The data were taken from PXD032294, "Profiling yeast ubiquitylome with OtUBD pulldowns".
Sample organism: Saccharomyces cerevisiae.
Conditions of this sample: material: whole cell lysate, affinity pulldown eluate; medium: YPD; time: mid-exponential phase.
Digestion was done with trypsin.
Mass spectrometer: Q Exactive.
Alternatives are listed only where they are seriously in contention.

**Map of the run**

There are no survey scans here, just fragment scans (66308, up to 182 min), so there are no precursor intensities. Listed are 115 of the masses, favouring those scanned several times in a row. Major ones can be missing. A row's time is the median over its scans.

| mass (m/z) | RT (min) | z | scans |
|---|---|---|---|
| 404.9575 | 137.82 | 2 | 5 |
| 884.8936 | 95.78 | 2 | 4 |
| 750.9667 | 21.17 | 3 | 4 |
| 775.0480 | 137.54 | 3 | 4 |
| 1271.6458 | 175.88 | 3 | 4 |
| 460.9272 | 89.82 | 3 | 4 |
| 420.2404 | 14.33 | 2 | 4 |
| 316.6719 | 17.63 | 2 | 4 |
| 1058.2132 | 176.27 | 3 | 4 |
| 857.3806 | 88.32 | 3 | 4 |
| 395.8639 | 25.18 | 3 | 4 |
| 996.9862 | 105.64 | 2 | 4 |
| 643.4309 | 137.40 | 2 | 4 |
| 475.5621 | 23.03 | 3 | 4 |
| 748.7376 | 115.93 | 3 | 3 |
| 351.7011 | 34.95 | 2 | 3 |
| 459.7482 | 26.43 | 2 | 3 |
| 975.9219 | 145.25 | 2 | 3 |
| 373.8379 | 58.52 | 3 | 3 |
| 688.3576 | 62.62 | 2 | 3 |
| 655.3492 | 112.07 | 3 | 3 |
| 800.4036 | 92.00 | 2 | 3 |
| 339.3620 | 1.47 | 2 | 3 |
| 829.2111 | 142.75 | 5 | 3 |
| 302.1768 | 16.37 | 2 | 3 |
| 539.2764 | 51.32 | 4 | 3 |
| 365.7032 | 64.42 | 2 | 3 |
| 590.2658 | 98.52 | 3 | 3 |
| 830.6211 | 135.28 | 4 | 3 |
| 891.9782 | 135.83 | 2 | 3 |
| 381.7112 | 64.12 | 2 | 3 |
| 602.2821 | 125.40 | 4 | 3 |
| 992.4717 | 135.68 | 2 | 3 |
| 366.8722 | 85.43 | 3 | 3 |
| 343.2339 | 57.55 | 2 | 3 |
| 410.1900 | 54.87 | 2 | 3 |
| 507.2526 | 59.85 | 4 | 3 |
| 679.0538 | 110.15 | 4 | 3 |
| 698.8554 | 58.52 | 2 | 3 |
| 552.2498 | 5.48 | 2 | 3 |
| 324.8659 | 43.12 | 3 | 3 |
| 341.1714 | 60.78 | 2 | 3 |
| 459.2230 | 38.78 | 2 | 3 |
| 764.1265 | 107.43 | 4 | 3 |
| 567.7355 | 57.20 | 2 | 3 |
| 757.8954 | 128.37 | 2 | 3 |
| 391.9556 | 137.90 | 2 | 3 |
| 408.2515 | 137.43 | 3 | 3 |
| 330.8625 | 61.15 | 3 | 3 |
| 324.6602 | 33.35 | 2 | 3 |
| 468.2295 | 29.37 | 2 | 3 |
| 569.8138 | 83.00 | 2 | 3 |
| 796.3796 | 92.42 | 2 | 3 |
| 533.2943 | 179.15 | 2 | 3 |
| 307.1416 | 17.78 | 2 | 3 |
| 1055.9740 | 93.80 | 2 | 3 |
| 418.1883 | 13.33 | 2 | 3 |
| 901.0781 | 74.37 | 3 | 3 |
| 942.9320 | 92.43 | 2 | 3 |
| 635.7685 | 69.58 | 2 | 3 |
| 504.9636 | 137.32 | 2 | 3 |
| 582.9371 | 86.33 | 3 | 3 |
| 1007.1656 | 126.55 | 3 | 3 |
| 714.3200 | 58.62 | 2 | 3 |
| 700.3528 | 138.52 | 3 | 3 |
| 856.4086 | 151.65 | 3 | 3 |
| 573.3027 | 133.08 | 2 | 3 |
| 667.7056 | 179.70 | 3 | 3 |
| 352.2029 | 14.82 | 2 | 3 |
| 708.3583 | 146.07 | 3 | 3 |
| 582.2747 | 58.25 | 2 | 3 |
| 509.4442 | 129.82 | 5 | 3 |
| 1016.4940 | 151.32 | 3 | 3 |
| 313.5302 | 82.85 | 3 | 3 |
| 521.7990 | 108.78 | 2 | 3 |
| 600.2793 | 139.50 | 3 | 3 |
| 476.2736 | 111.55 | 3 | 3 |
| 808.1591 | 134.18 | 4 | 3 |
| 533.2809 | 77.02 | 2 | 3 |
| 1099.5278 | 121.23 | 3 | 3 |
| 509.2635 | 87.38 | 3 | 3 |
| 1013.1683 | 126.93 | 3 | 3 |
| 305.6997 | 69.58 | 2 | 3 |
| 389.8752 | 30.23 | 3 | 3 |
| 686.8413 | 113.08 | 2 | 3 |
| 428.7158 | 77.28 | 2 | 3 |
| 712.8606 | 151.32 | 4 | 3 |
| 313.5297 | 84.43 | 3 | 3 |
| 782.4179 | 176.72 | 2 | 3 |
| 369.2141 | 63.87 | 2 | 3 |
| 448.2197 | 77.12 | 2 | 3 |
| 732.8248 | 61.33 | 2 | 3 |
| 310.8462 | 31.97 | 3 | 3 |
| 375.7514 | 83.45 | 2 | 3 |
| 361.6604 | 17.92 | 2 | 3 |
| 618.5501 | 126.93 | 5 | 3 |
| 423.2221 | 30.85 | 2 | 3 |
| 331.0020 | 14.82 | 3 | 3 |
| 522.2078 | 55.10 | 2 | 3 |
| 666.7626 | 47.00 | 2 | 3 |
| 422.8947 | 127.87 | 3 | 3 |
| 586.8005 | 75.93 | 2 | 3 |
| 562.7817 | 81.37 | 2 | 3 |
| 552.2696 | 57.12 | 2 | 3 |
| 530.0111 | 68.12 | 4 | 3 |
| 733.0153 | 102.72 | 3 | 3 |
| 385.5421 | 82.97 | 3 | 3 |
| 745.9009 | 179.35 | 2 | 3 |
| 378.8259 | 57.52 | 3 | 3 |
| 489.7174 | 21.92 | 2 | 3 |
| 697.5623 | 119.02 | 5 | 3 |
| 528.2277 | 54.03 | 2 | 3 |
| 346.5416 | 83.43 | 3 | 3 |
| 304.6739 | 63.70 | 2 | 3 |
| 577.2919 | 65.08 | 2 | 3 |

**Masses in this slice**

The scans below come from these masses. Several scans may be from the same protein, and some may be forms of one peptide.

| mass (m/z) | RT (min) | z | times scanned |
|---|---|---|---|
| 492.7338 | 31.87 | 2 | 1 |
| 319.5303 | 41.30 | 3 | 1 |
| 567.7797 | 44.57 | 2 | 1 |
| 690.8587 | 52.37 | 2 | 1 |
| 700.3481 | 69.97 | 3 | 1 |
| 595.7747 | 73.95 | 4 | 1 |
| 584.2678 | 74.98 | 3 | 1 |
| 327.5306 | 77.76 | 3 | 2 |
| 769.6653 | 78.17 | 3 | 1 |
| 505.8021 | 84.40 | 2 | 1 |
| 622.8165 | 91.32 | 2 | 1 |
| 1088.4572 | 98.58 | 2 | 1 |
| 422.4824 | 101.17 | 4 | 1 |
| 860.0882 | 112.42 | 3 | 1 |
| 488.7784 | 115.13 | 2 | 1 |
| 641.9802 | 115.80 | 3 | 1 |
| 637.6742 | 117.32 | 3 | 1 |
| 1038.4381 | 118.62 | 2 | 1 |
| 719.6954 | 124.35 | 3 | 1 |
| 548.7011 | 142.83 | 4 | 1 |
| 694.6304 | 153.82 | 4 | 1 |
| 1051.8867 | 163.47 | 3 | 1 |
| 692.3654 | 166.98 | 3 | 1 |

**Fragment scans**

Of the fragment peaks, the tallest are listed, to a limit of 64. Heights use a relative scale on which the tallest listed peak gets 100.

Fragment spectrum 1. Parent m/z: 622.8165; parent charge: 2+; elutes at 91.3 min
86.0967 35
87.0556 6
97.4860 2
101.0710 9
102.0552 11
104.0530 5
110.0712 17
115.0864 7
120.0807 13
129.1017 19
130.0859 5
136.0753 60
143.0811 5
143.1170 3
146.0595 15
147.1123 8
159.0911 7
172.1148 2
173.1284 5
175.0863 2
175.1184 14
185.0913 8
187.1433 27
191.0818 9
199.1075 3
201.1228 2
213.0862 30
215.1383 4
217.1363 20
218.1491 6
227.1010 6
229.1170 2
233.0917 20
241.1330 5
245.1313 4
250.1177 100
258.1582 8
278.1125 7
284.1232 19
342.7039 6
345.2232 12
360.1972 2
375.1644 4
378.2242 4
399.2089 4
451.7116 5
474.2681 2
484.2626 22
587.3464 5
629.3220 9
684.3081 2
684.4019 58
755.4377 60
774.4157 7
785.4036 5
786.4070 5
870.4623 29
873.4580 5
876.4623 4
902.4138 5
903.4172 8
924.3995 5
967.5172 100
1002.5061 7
Interpreted peaks:
a(2): 250.12
y(9): 967.52
y(7): 755.44
imm. Y: 136.08
y(6): 684.40
imm. L/I: 86.10
internal PD: 213.09
y(8): 870.46
y(9) 2+: 484.26
internal PDA: 284.12
y(1): 175.12
y(3): 345.22
imm. E: 102.06
internal PD-CO: 185.09
b(2): 278.11
y(6) 2+: 342.70
a(1): 87.06
y(5): 587.35
b(3): 375.16
y(7) 2+: 378.22
y(4): 474.27
Putative IDs:
1. NYPDAPLEGIR - confident
Protein: 5-oxoprolinase (OXP1, P28273)

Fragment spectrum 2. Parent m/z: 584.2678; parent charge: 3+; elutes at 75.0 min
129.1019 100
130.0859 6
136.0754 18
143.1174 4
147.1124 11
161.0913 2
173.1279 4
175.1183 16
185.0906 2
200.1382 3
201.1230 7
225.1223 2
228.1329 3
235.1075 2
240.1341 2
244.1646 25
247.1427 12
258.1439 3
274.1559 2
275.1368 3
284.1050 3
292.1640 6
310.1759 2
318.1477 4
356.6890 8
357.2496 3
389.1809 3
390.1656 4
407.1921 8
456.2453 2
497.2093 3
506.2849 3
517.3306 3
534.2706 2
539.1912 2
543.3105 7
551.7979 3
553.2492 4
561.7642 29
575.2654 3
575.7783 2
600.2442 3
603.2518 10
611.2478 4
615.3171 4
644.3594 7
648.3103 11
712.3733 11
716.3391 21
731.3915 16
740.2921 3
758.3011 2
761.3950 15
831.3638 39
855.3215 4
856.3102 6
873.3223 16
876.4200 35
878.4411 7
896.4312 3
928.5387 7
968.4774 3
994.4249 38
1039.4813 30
Interpreted peaks:
y(1)-H2O: 129.10
y(10) 2+: 561.76
y(2): 244.16
y(7): 731.39
b(7): 873.32
y(1): 147.11
internal FSTA: 407.19
y(5): 543.31
y(6): 644.36
b(7)-NH3: 856.31
y(1)-NH3: 130.09
b(7)-H2O: 855.32
y(10)-NH3 2+: 553.25
b(5)-H2O: 611.25
b(6)-H2O: 740.29
b(4)-H2O: 497.21
y(3): 357.25
b(6): 758.30
Putative IDs:
1. ENRDNEDFSTADLPK - confident
Protein: Chitin synthase regulator SKT5 (SKT5, P34226)

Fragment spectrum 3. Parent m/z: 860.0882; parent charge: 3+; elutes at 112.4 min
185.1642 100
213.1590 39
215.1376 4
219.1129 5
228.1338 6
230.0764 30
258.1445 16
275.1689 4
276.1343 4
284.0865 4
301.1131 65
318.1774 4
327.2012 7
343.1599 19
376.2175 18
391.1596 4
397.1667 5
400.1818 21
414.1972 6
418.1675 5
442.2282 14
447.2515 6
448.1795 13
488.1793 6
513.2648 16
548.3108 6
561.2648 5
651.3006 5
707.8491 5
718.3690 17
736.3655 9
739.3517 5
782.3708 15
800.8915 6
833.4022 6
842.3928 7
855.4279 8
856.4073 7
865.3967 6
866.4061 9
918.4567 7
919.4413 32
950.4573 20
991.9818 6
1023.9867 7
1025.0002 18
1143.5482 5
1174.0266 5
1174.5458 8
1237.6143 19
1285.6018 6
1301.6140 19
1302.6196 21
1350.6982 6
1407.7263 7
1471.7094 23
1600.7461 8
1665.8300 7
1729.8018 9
Interpreted peaks:
a(2): 185.16
b(2): 213.16
b(17) 2+: 950.46
internal LDN: 343.16
y(18) 2+: 1025.00
y(7)-NH3: 718.37
b(4): 442.23
b(15): 1729.80
y(21)-NH3 2+: 1174.55
b(14): 1600.75
b(15) 2+: 865.40
Putative IDs:
1. VLDNSIYC[Methylthio]KNSAFVEIGC[Methylthio]LIVGK via the M+1 peak - doubtful
Protein: Importin beta-like protein KAP122 (KAP122, P32767), if the peptide is right

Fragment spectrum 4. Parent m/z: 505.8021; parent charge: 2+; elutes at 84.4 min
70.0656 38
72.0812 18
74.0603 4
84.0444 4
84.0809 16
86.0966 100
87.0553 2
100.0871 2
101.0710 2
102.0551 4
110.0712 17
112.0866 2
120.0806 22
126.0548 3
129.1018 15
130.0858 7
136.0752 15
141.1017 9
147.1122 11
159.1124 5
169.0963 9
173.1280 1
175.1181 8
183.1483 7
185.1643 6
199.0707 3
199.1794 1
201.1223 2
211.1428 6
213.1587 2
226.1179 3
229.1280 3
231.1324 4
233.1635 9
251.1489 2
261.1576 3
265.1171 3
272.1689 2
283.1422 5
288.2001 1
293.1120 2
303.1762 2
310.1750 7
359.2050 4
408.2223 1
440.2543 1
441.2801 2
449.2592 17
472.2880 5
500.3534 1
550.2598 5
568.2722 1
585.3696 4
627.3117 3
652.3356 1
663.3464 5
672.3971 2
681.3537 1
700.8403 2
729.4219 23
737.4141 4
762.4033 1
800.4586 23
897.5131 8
Interpreted peaks:
imm. L/I: 86.10
imm. P: 70.07
y(7): 729.42
y(8): 800.46
y(9) 2+: 449.26
internal PA-CO: 141.10
internal PA: 169.10
y(1): 175.12
y(9): 897.51
a(2): 183.15
b(2): 211.14
y(4): 472.29
y(3): 359.21
y(5): 585.37
internal PAG: 226.12
y(6): 672.40
imm. R-NH3: 112.09
internal SL: 201.12
y(2): 272.17
internal SL-CO: 173.13
b(5)-H2O: 408.22
y(9)-H2O 2+: 440.25
Putative IDs:
1. IPAGSLLSPR - confident
Protein: 5-oxoprolinase (OXP1, P28273)

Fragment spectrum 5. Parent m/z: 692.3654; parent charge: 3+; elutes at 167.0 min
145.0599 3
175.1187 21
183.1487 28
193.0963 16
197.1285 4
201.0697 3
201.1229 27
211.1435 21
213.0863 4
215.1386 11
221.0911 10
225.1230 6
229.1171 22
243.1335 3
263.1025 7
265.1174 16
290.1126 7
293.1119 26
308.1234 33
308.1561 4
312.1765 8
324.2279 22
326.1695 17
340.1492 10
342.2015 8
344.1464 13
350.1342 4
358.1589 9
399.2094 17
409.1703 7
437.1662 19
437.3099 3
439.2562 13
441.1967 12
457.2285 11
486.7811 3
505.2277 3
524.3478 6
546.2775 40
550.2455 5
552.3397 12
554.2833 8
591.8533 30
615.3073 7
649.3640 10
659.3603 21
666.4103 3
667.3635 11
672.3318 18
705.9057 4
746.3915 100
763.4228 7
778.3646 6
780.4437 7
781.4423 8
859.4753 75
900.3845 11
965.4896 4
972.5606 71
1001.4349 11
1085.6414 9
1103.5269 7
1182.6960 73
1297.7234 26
Interpreted peaks:
y(6): 746.39
y(7): 859.48
y(10): 1182.70
y(8): 972.56
y(4): 546.28
b(3): 308.12
y(10) 2+: 591.85
internal PI-CO: 183.15
internal LS: 201.12
internal YE: 293.11
y(11): 1297.72
internal PIL: 324.23
internal LD: 229.12
internal PI: 211.14
y(1): 175.12
y(5): 659.36
b(4): 437.17
y(3): 399.21
internal IDP: 326.17
internal YE-CO: 265.12
internal GY-CO: 193.10
internal IDPI: 439.26
internal DID: 344.15
internal DIDP: 441.20
internal LDID: 457.23
internal EL-CO: 215.14
y(11) 2+: 649.36
internal ELD-H2O: 340.15
internal GY: 221.09
internal ELD: 358.16
y(9): 1085.64
internal LDI: 342.20
y(2): 312.18
b(3)-H2O: 290.11
y(13) 2+: 763.42
b(10): 1103.53
a(4): 409.17
internal EL-H2O: 225.12
b(7): 778.36
b(5): 550.25
internal GYE: 350.13
internal DP: 213.09
y(12) 2+: 705.91
internal EL: 243.13
y(8) 2+: 486.78
b(2): 145.06
internal PILL: 437.31
Putative IDs:
1. SGYELDIDPILLSIFSHR - confident
Protein: 5-oxoprolinase (OXP1, P28273)

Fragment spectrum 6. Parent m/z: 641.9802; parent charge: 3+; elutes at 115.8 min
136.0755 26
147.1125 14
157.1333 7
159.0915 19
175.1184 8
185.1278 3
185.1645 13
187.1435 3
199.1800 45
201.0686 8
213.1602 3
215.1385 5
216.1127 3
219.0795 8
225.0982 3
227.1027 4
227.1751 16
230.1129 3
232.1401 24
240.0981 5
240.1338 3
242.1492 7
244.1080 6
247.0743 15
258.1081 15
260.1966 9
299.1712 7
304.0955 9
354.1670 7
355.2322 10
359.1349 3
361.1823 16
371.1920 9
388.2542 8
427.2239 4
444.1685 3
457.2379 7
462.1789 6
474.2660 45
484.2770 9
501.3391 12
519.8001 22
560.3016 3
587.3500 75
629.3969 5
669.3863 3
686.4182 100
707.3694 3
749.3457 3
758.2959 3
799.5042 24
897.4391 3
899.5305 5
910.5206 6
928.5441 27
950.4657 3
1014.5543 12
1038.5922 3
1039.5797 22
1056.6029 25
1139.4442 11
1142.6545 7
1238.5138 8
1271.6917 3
Interpreted peaks:
y(6): 686.42
y(5): 587.35
y(4): 474.27
internal IL-CO: 199.18
imm. Y: 136.08
y(2): 232.14
imm. W: 159.09
internal IL: 227.18
y(3): 361.18
b(2): 247.07
internal VI-CO: 185.16
y(9): 1014.55
b(9): 1139.44
b(3): 304.10
a(2): 219.08
y(1): 175.12
b(10): 1238.51
y(4)-NH3: 457.24
y(10): 1142.65
internal GW: 244.11
y(8): 899.53
y(11): 1271.69
y(6)-NH3: 669.39
internal GW-CO: 216.11
internal DGW: 359.13
internal VI: 213.16
Putative IDs:
1. MDGWYEKDNVVILEGR - confident
Protein: Protein arginine N-methyltransferase 2 (RMT2, Q03305)

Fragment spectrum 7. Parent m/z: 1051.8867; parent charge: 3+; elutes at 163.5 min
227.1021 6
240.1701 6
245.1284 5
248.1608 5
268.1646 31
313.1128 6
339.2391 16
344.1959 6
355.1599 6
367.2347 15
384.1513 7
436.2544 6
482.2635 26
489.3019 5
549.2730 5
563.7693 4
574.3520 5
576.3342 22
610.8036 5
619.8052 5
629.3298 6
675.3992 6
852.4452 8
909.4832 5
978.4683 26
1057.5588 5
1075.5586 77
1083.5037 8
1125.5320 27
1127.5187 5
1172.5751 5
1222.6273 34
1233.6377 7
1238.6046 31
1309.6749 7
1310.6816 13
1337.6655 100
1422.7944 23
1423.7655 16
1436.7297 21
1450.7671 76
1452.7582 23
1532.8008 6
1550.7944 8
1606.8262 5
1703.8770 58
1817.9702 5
Interpreted peaks:
b(12): 1337.67
y(10): 1075.56
b(13): 1450.77
y(16): 1703.88
y(11): 1222.63
internal LPG: 268.16
b(11): 1238.60
b(10): 1125.53
b(9): 978.47
y(5): 576.33
y(13): 1436.73
internal VLPG: 367.23
y(16) 2+: 852.45
internal PGLVDF: 629.33
y(14)-NH3: 1532.80
y(6): 675.40
b(11)-H2O 2+: 610.80
y(15): 1606.83
y(10)-H2O: 1057.56
y(4): 489.30
y(2): 248.16
internal FP: 245.13
b(11) 2+: 619.81
Putative IDs:
1. TRGGLTYNDFLVLPGLVDFPSSEVSLQTK - fairly confident
Protein: Inosine-5'-monophosphate dehydrogenase 3 (IMD3, P50095)

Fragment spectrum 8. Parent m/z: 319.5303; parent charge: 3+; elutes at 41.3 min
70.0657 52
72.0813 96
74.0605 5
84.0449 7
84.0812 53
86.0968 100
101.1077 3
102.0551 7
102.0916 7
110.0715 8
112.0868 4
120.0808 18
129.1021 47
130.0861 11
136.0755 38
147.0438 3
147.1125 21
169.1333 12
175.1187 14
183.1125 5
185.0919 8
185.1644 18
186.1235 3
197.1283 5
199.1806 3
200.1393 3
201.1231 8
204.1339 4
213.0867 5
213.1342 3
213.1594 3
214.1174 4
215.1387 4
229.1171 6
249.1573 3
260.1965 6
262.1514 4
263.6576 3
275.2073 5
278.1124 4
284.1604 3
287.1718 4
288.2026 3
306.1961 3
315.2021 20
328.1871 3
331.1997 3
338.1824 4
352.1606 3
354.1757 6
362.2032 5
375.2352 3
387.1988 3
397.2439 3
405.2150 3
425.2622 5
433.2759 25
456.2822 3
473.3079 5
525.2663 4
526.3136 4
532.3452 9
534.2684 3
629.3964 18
Interpreted peaks:
imm. L/I: 86.10
imm. V: 72.08
imm. K-NH3: 84.08
imm. P: 70.07
y(1)-H2O: 129.10
y(4): 433.28
y(1): 147.11
y(6) 2+: 315.20
y(6): 629.40
a(2): 185.16
internal PV-CO: 169.13
y(1)-NH3: 130.09
y(5): 532.35
internal LD-CO: 201.12
internal DP-CO: 185.09
internal LD: 229.12
y(1) 2+: 74.06
internal PV: 197.13
internal DP: 213.09
y(2): 275.21
internal SAK: 287.17
internal AK: 200.14
b(3): 328.19
y(6)-H2O 2+: 306.20
imm. K: 101.11
internal PVS: 284.16
b(2): 213.16
Putative IDs:
1. VLDPVSAKK - confident
Protein: Transaldolase (TAL1, P15019)

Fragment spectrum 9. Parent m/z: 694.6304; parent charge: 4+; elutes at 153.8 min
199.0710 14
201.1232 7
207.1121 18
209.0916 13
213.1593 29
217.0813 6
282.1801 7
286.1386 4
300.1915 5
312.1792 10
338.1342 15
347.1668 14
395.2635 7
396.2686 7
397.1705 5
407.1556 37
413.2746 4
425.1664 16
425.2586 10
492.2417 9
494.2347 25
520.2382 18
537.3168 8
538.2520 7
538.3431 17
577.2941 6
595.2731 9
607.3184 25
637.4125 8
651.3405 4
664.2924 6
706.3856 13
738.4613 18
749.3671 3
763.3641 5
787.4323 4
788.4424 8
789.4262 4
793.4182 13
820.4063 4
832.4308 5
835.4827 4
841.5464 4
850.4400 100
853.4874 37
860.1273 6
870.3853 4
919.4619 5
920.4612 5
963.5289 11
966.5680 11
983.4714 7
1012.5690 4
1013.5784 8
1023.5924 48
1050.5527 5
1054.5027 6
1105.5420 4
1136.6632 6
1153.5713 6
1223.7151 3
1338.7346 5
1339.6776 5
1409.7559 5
Interpreted peaks:
y(9): 1023.59
y(7): 853.49
b(2): 213.16
y(6): 738.46
y(4): 538.34
y(8): 966.57
y(3): 425.26
y(2): 312.18
y(5): 637.41
b(3)-H2O: 282.18
y(10): 1136.66
y(13): 1409.76
b(3): 300.19
y(12): 1338.73
internal VAD: 286.14
y(7)-H2O: 835.48
y(11): 1223.72
Putative IDs:
1. LVSFGGAGGQHAIAVADSLGIDTVLIHR via the M+1 peak - fairly confident
Protein: 5-oxoprolinase (OXP1, P28273)

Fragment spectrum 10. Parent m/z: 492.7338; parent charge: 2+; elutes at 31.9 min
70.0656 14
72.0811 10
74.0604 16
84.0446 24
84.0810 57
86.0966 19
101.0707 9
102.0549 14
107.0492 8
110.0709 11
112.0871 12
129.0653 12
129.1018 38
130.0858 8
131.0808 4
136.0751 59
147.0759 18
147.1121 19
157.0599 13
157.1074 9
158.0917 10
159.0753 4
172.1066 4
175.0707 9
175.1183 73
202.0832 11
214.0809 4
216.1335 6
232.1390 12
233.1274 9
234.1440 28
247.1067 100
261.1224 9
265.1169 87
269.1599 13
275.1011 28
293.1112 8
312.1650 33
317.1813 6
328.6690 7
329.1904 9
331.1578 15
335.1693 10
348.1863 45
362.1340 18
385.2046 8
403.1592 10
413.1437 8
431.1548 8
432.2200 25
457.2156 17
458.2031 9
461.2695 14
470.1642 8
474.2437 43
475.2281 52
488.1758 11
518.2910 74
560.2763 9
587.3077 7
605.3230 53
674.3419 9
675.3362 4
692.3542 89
Interpreted peaks:
y(7): 692.35
a(2): 265.12
y(5): 518.29
imm. Y: 136.08
imm. K-NH3: 84.08
y(6): 605.32
y(3): 348.19
y(1)-H2O: 129.10
y(2): 234.14
b(2)-H2O: 275.10
imm. E-H2O: 84.04
imm. L/I: 86.10
y(1): 147.11
b(3)-H2O: 362.13
internal SS-CO: 147.08
y(3)-NH3: 331.16
y(4): 461.27
a(1): 102.05
internal SS-H2O: 157.06
internal NS: 202.08
internal SS: 175.07
y(7)-H2O: 674.34
b(2): 293.11
y(1)-NH3: 130.09
y(6)-H2O: 587.31
y(2)-H2O: 216.13
Putative IDs:
1. EYSSGINSK - confident
Protein: Mitochondrial genome maintenance protein MGM101 (MGM101, P32787)

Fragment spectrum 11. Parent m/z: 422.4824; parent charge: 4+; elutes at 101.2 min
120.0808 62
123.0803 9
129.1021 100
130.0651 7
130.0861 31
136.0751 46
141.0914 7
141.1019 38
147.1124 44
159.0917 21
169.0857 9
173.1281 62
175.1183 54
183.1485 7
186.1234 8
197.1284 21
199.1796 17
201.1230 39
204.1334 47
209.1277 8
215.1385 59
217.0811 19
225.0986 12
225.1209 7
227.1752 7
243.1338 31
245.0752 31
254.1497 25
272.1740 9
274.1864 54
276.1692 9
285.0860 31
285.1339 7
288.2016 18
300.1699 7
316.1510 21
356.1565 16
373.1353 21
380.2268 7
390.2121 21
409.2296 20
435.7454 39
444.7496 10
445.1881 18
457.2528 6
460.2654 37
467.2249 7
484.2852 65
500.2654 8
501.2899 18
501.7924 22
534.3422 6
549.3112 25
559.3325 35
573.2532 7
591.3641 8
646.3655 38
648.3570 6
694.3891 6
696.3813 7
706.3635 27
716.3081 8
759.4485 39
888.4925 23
Interpreted peaks:
y(1)-H2O: 129.10
a(2): 173.13
imm. F: 120.08
y(1): 147.11
y(7)-H2O 2+: 435.75
b(2): 201.12
y(6): 759.45
y(5): 646.37
y(4): 559.33
y(1)-NH3: 130.09
y(7): 888.49
y(8) 2+ isotope: 501.79
internal DEQ: 373.14
b(3): 316.15
y(8) 2+: 501.29
b(4): 445.19
y(7) 2+: 444.75
internal EISH: 467.22
y(6) 2+: 380.23
b(5): 573.25
Putative IDs:
1. TVDEQLIEISHFKK - confident
Protein: 5-oxoprolinase (OXP1, P28273)

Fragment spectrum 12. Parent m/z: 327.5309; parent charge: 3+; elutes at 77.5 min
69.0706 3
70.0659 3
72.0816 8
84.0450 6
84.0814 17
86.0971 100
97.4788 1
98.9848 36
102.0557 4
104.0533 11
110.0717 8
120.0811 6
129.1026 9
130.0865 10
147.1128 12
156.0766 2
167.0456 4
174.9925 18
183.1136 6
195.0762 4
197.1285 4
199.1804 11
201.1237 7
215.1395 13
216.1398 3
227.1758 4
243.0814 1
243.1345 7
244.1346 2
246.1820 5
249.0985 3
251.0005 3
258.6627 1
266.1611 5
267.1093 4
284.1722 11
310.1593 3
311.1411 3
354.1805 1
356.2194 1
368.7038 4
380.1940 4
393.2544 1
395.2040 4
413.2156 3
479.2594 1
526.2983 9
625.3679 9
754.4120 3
Interpreted peaks:
imm. L/I: 86.10
imm. K-NH3: 84.08
internal LE-CO: 215.14
y(1): 147.11
y(2): 284.17
a(2): 199.18
y(1)-NH3: 130.09
y(1)-H2O: 129.10
y(5): 625.37
y(4): 526.30
imm. V: 72.08
imm. H: 110.07
internal LE: 243.13
imm. E-H2O: 84.05
y(2)-H2O: 266.16
imm. E: 102.06
y(3)-H2O: 395.20
y(6)-H2O 2+: 368.70
b(2): 227.18
internal LEH: 380.19
internal EH: 267.11
y(6): 754.41
internal EH-H2O: 249.10
y(3): 413.22
b(3): 356.22
internal VLEH: 479.26
Putative IDs:
1. LLEVLEHK - confident
Protein: 5-oxoprolinase (OXP1, P28273)

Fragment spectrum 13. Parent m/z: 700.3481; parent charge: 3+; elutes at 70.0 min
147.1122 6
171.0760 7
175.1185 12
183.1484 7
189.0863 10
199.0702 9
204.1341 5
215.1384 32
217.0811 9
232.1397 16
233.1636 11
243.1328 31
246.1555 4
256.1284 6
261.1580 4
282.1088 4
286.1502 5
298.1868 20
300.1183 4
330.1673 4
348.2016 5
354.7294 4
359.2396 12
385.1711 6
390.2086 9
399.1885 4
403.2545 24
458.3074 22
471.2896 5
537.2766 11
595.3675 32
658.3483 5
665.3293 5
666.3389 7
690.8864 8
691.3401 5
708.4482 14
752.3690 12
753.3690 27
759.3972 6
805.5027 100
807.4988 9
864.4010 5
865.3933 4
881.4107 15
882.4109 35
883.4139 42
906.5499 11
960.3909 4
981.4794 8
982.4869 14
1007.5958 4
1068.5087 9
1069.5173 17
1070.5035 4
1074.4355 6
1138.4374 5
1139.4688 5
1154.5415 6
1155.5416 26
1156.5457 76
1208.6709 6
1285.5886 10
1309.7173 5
Interpreted peaks:
y(7): 805.50
y(5): 595.37
y(7) 2+: 403.25
y(4): 458.31
y(5) 2+: 298.19
y(6): 708.45
y(1): 175.12
y(3): 359.24
y(8): 906.55
a(2): 189.09
b(2): 217.08
b(2)-H2O: 199.07
b(10)-H2O: 1074.44
y(11): 1208.67
y(12): 1309.72
internal PLH: 348.20
y(2): 246.16
b(3)-H2O: 300.12
y(9): 1007.60
y(6) 2+: 354.73
b(9)-H2O: 960.39
Putative IDs:
1. ESTDDNKTSNTTPLHVLAR - confident
Protein: Protein arginine N-methyltransferase 2 (RMT2, Q03305)

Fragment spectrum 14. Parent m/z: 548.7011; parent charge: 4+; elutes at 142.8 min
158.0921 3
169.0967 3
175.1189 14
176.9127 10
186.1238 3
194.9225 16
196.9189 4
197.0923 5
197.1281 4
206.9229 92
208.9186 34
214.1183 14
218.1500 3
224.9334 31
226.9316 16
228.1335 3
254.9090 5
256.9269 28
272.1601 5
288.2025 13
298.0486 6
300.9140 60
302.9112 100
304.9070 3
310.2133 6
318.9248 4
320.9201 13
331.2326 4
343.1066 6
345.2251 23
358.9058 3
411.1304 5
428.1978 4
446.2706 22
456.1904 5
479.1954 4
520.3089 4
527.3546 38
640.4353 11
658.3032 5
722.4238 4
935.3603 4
Interpreted peaks: none made
Putative IDs: unknown

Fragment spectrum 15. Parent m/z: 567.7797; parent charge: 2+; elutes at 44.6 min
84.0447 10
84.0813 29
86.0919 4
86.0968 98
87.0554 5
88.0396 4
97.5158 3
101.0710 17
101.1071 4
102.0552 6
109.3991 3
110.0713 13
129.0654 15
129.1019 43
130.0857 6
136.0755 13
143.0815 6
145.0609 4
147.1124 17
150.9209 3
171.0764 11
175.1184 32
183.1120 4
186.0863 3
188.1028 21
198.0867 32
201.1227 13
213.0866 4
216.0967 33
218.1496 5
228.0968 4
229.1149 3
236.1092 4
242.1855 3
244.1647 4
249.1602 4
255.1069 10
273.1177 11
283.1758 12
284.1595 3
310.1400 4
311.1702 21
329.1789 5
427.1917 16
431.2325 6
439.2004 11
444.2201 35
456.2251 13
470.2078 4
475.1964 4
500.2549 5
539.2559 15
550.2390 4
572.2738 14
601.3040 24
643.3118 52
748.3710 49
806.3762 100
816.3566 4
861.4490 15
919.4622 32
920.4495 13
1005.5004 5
Interpreted peaks:
y(7): 806.38
imm. L/I: 86.10
y(6): 643.31
y(4): 444.22
b(2): 216.10
b(2)-H2O: 198.09
y(1): 175.12
y(8): 919.46
a(2): 188.10
b(3)-H2O: 311.17
imm. Q: 101.07
y(4)-NH3: 427.19
y(5): 572.27
imm. Y: 136.08
y(2)-NH3: 273.12
imm. Q-NH3: 84.04
a(1): 87.06
b(3): 329.18
imm. D: 88.04
Putative IDs:
1. NTIYAQPGDR - confident
Protein: 5-oxoprolinase (OXP1, P28273)

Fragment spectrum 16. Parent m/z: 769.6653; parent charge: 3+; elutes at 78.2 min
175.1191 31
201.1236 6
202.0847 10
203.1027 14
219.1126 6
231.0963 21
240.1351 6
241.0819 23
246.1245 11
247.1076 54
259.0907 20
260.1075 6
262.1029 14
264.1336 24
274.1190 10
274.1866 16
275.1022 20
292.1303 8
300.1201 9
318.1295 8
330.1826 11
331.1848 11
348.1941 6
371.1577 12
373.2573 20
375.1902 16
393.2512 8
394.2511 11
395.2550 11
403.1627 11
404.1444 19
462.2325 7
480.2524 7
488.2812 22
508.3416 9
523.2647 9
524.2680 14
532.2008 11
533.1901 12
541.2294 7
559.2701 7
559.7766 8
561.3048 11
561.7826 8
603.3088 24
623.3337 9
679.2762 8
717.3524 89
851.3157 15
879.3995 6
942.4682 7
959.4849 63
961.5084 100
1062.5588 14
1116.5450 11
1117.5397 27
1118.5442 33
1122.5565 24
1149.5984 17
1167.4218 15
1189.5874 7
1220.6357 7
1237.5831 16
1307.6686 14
Interpreted peaks:
y(6): 717.35
y(7): 959.48
y(1): 175.12
a(2): 264.13
y(5): 603.31
y(8): 1122.56
internal EE-H2O: 241.08
y(4): 488.28
internal EE-CO: 231.10
internal EE: 259.09
y(3): 373.26
b(2)-NH3: 275.10
b(3)-NH3: 404.14
y(9): 1237.58
y(2): 274.19
b(10)-H2O: 1167.42
b(7)-H2O: 851.32
b(4)-NH3: 533.19
b(4)-H2O: 532.20
b(3)-H2O: 403.16
internal SN: 202.08
b(2)-H2O: 274.12
b(5)-H2O: 679.28
b(2): 292.13
y(8) 2+: 561.78
y(7)-NH3: 942.47
y(7) 2+: 480.25
y(14) 2+: 879.40
Putative IDs:
1. QYEEFGDSNDYK[GG]NDDVVR - fairly confident
Protein: Low-affinity Fe(2+) transport protein (FET4, P40988)

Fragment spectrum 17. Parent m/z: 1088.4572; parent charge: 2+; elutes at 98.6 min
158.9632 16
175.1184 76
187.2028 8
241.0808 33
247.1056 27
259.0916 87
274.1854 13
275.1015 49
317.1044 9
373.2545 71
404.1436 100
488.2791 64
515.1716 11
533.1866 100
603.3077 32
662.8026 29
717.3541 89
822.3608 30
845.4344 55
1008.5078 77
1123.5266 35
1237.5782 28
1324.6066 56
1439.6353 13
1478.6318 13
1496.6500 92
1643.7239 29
Compared with scan 16, this peptide measures about 131.07 Da lighter. Recurring here: that scan's y(1), y(2), y(3), y(4), y(5) and y(6).
Interpreted peaks:
b(4): 533.19
b(3): 404.14
y(13): 1496.65
y(6): 717.35
internal EE: 259.09
y(8): 1008.51
y(1): 175.12
y(3): 373.25
y(4): 488.28
y(11): 1324.61
y(7): 845.43
b(2): 275.10
y(9): 1123.53
internal EE-H2O: 241.08
y(5): 603.31
y(14) 2+: 822.36
y(14): 1643.72
y(11) 2+: 662.80
y(10): 1237.58
a(2): 247.11
y(13)-H2O: 1478.63
y(12): 1439.64
y(2): 274.19
b(4)-H2O: 515.17
Putative IDs:
1. [Gln->pyro-Glu]-QYEEFGDSNDYKNDDVVR - confident
Protein: Low-affinity Fe(2+) transport protein (FET4, P40988)

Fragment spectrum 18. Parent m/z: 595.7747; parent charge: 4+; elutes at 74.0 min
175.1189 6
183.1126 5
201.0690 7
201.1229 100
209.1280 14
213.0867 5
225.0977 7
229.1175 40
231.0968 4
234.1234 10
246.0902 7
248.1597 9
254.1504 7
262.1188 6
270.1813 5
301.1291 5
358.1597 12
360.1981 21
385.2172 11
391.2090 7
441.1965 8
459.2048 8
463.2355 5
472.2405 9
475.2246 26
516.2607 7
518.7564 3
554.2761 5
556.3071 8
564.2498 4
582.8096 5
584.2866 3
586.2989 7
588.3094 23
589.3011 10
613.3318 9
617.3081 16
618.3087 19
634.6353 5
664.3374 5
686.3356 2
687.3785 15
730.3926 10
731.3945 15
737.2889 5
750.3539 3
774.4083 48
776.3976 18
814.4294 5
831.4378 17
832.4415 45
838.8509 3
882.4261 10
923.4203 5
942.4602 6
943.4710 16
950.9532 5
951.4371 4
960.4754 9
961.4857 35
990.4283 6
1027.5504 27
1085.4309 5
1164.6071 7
Interpreted peaks: none made
Putative IDs: none found

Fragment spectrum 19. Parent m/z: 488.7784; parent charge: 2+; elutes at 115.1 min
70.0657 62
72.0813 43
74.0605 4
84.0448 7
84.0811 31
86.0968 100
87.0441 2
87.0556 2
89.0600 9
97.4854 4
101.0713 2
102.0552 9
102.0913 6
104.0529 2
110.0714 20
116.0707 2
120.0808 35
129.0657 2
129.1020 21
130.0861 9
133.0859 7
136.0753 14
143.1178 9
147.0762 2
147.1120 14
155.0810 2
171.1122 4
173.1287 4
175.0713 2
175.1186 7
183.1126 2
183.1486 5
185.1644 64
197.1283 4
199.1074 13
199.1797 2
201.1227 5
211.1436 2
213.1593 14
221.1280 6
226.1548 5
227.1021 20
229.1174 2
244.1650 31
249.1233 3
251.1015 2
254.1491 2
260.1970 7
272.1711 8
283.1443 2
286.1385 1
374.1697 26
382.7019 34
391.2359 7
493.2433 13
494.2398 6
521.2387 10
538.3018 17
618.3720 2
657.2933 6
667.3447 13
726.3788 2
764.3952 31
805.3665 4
Interpreted peaks:
imm. L/I: 86.10
a(2): 185.16
imm. P: 70.07
imm. V: 72.08
imm. F: 120.08
y(6) 2+: 382.70
y(2): 244.17
y(6): 764.40
imm. K-NH3: 84.08
internal PEF: 374.17
y(1)-H2O: 129.10
internal PE: 227.10
y(4): 538.30
b(2): 213.16
y(1): 147.11
y(5): 667.34
internal PE-CO: 199.11
internal PEFF: 521.24
y(1)-NH3: 130.09
imm. E: 102.06
y(3): 391.24
imm. E-H2O: 84.04
y(2)-H2O: 226.15
internal VP: 197.13
Putative IDs:
1. LVPEFFPK - confident
Protein: 5-oxoprolinase (OXP1, P28273)

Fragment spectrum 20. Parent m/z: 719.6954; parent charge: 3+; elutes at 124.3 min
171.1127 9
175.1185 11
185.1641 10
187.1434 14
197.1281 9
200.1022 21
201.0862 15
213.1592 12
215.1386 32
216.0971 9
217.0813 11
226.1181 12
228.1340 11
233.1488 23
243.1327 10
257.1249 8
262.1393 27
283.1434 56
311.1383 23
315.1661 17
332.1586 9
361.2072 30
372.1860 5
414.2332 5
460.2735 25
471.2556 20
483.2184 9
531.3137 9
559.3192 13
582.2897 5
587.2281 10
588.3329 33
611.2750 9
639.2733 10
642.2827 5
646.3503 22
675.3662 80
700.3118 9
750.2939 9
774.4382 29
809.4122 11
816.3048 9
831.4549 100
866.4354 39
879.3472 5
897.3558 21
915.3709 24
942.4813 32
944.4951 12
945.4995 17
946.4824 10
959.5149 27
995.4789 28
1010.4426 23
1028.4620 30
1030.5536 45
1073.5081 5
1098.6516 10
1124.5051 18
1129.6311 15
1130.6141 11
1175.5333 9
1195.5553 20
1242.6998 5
Interpreted peaks:
y(9): 831.45
y(7): 675.37
a(2): 283.14
y(11): 1030.55
y(6): 588.33
y(10)-NH3: 942.48
y(3): 361.21
b(9): 1028.46
y(8): 774.44
y(2): 262.14
y(10): 959.51
y(4): 460.27
b(8): 915.37
b(9)-H2O: 1010.44
b(2): 311.14
b(8)-H2O: 897.36
internal AQ: 200.10
y(10)-H2O 2+: 471.26
internal VSGA: 315.17
y(12): 1129.63
internal VL: 213.16
internal GAV: 228.13
internal SE: 217.08
internal VL-CO: 185.16
b(7): 816.30
y(5): 531.31
internal VA: 171.11
internal SGA: 216.10
internal AQG: 257.12
y(13): 1242.70
internal QGVS: 372.19
Putative IDs:
1. YFSESDSVLVAQGVSGAVVDK - confident
Protein: Inosine-5'-monophosphate dehydrogenase 3 (IMD3, P50095) (or a close relative)

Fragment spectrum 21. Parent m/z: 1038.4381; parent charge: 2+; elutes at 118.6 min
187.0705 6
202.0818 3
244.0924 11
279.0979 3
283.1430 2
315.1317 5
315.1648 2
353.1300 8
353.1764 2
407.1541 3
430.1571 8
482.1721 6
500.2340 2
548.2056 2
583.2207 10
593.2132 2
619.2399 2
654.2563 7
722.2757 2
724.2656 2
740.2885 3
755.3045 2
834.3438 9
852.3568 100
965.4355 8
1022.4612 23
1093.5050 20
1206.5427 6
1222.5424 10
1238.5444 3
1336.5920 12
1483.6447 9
Interpreted peaks:
y(8): 852.36
y(10): 1022.46
y(11): 1093.51
y(13): 1336.59
internal QD: 244.09
y(5): 583.22
y(12): 1222.54
y(14): 1483.64
y(8)-H2O: 834.34
b(4): 430.16
y(9): 965.44
y(3): 353.13
y(6): 654.26
y(4): 482.17
b(2): 187.07
b(3): 315.13
internal QDY: 407.15
b(6): 740.29
internal DY: 279.10
y(7): 755.30
internal PTATE: 500.23
b(6)-H2O: 722.28
b(5): 593.21
Putative IDs:
1. GEQDYFNEAGIPTATEGC[Methylthio]K - confident
Protein: Mitochondrial genome maintenance protein MGM101 (MGM101, P32787)

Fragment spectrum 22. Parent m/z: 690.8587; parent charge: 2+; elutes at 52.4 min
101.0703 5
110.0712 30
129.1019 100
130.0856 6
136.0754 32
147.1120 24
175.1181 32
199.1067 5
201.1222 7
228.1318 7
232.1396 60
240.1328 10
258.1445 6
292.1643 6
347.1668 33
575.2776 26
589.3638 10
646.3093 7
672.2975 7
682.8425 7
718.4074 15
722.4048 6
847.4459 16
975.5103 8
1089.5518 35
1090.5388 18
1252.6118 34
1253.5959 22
Interpreted peaks:
y(9): 1089.55
y(10): 1252.61
y(1): 175.12
imm. Y: 136.08
y(7): 847.45
y(6): 718.41
y(5): 589.36
y(8): 975.51
b(2): 292.16
imm. Q: 101.07
Putative IDs:
1. KYNQEELTTVR - confident
Protein: Importin beta-like protein KAP122 (KAP122, P32767)

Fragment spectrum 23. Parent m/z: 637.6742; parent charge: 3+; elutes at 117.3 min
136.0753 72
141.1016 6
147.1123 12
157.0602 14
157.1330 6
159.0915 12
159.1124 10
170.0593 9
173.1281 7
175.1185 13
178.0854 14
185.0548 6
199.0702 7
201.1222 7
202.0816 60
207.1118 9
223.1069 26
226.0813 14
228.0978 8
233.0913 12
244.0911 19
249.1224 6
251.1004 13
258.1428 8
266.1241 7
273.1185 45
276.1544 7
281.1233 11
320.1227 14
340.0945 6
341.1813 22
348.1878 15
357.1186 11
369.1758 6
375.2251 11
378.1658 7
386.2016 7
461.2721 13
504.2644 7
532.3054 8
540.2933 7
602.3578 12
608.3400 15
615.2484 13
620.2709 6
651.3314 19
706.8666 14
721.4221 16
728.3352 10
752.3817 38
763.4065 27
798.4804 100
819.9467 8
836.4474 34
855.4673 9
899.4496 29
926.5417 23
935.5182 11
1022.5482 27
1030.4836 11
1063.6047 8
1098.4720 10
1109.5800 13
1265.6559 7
Interpreted peaks:
y(7): 798.48
b(2): 202.08
b(3): 273.12
y(13) 2+: 763.41
y(8): 926.54
internal LFS: 348.19
y(12) 2+: 706.87
y(1): 175.12
internal LLFS: 461.27
y(5): 602.36
y(15) 2+: 855.47
y(9) 2+: 532.31
y(14) 2+: 819.95
y(9): 1063.60
y(11): 1265.66
b(4): 386.20
b(2)-NH3: 185.05
b(4)-NH3: 369.18
Putative IDs:
1. SNALLFSDHQPVNLTVR - confident
Protein: Phosphatidylinositol 4,5-bisphosphate 5-phosphatase INP54 (INP54, Q08227)

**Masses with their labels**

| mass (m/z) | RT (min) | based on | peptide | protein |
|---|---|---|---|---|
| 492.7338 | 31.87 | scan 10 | EYSSGINSK | MGM101 |
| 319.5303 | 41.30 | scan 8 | VLDPVSAKK | TAL1 |
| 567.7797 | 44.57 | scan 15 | NTIYAQPGDR | OXP1 |
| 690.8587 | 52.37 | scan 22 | KYNQEELTTVR | KAP122 |
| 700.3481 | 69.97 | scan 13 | ESTDDNKTSNTTPLHVLAR | RMT2 |
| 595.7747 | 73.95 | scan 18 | no label | - |
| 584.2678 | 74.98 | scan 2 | ENRDNEDFSTADLPK | SKT5 |
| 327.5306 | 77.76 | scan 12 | LLEVLEHK | OXP1 |
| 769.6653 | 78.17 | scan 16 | QYEEFGDSNDYK[GG]NDDVVR | FET4 |
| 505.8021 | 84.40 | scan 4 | IPAGSLLSPR | OXP1 |
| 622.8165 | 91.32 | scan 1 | NYPDAPLEGIR | OXP1 |
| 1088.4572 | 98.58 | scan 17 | [Gln->pyro-Glu]-QYEEFGDSNDYKNDDVVR | FET4 |
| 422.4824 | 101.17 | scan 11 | TVDEQLIEISHFKK | OXP1 |
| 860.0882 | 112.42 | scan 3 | VLDNSIYC[Methylthio]KNSAFVEIGC[Methylthio]LIVGK via the M+1 peak (only a guess) | KAP122, if the peptide is right |
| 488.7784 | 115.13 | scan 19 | LVPEFFPK | OXP1 |
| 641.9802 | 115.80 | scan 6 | MDGWYEKDNVVILEGR | RMT2 |
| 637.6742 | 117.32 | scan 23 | SNALLFSDHQPVNLTVR | INP54 |
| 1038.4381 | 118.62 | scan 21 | GEQDYFNEAGIPTATEGC[Methylthio]K | MGM101 |
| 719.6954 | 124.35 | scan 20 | YFSESDSVLVAQGVSGAVVDK | IMD3 (or a close relative) |
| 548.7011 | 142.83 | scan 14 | no label | - |
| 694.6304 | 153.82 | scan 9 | LVSFGGAGGQHAIAVADSLGIDTVLIHR via the M+1 peak | OXP1 |
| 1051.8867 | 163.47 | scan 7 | TRGGLTYNDFLVLPGLVDFPSSEVSLQTK | IMD3 |
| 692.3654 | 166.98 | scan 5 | SGYELDIDPILLSIFSHR | OXP1 |

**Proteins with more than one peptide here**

- Scans 1, 4, 5, 9, 11, 12, 15 and 19: 8 peptides of 5-oxoprolinase (OXP1, P28273). These scans cover residues 43-53, 55-62, 412-419, 490-517, 648-661, 740-757, 1070-1079 and 1261-1270 of its 1286 residues.
- Scans 6 and 13: 2 peptides of Protein arginine N-methyltransferase 2 (RMT2, Q03305). These scans cover residues 59-77 and 282-297 of its 412 residues.
- Scans 7 and 20: 2 peptides of Inosine-5'-monophosphate dehydrogenase 3 (IMD3, P50095). These scans cover residues 33-61 and 438-458 of its 523 residues. 1 of the peptides could also come from a close relative.
- Scans 10 and 21: 2 peptides of Mitochondrial genome maintenance protein MGM101 (MGM101, P32787). These scans cover residues 64-72 and 191-209 of its 269 residues.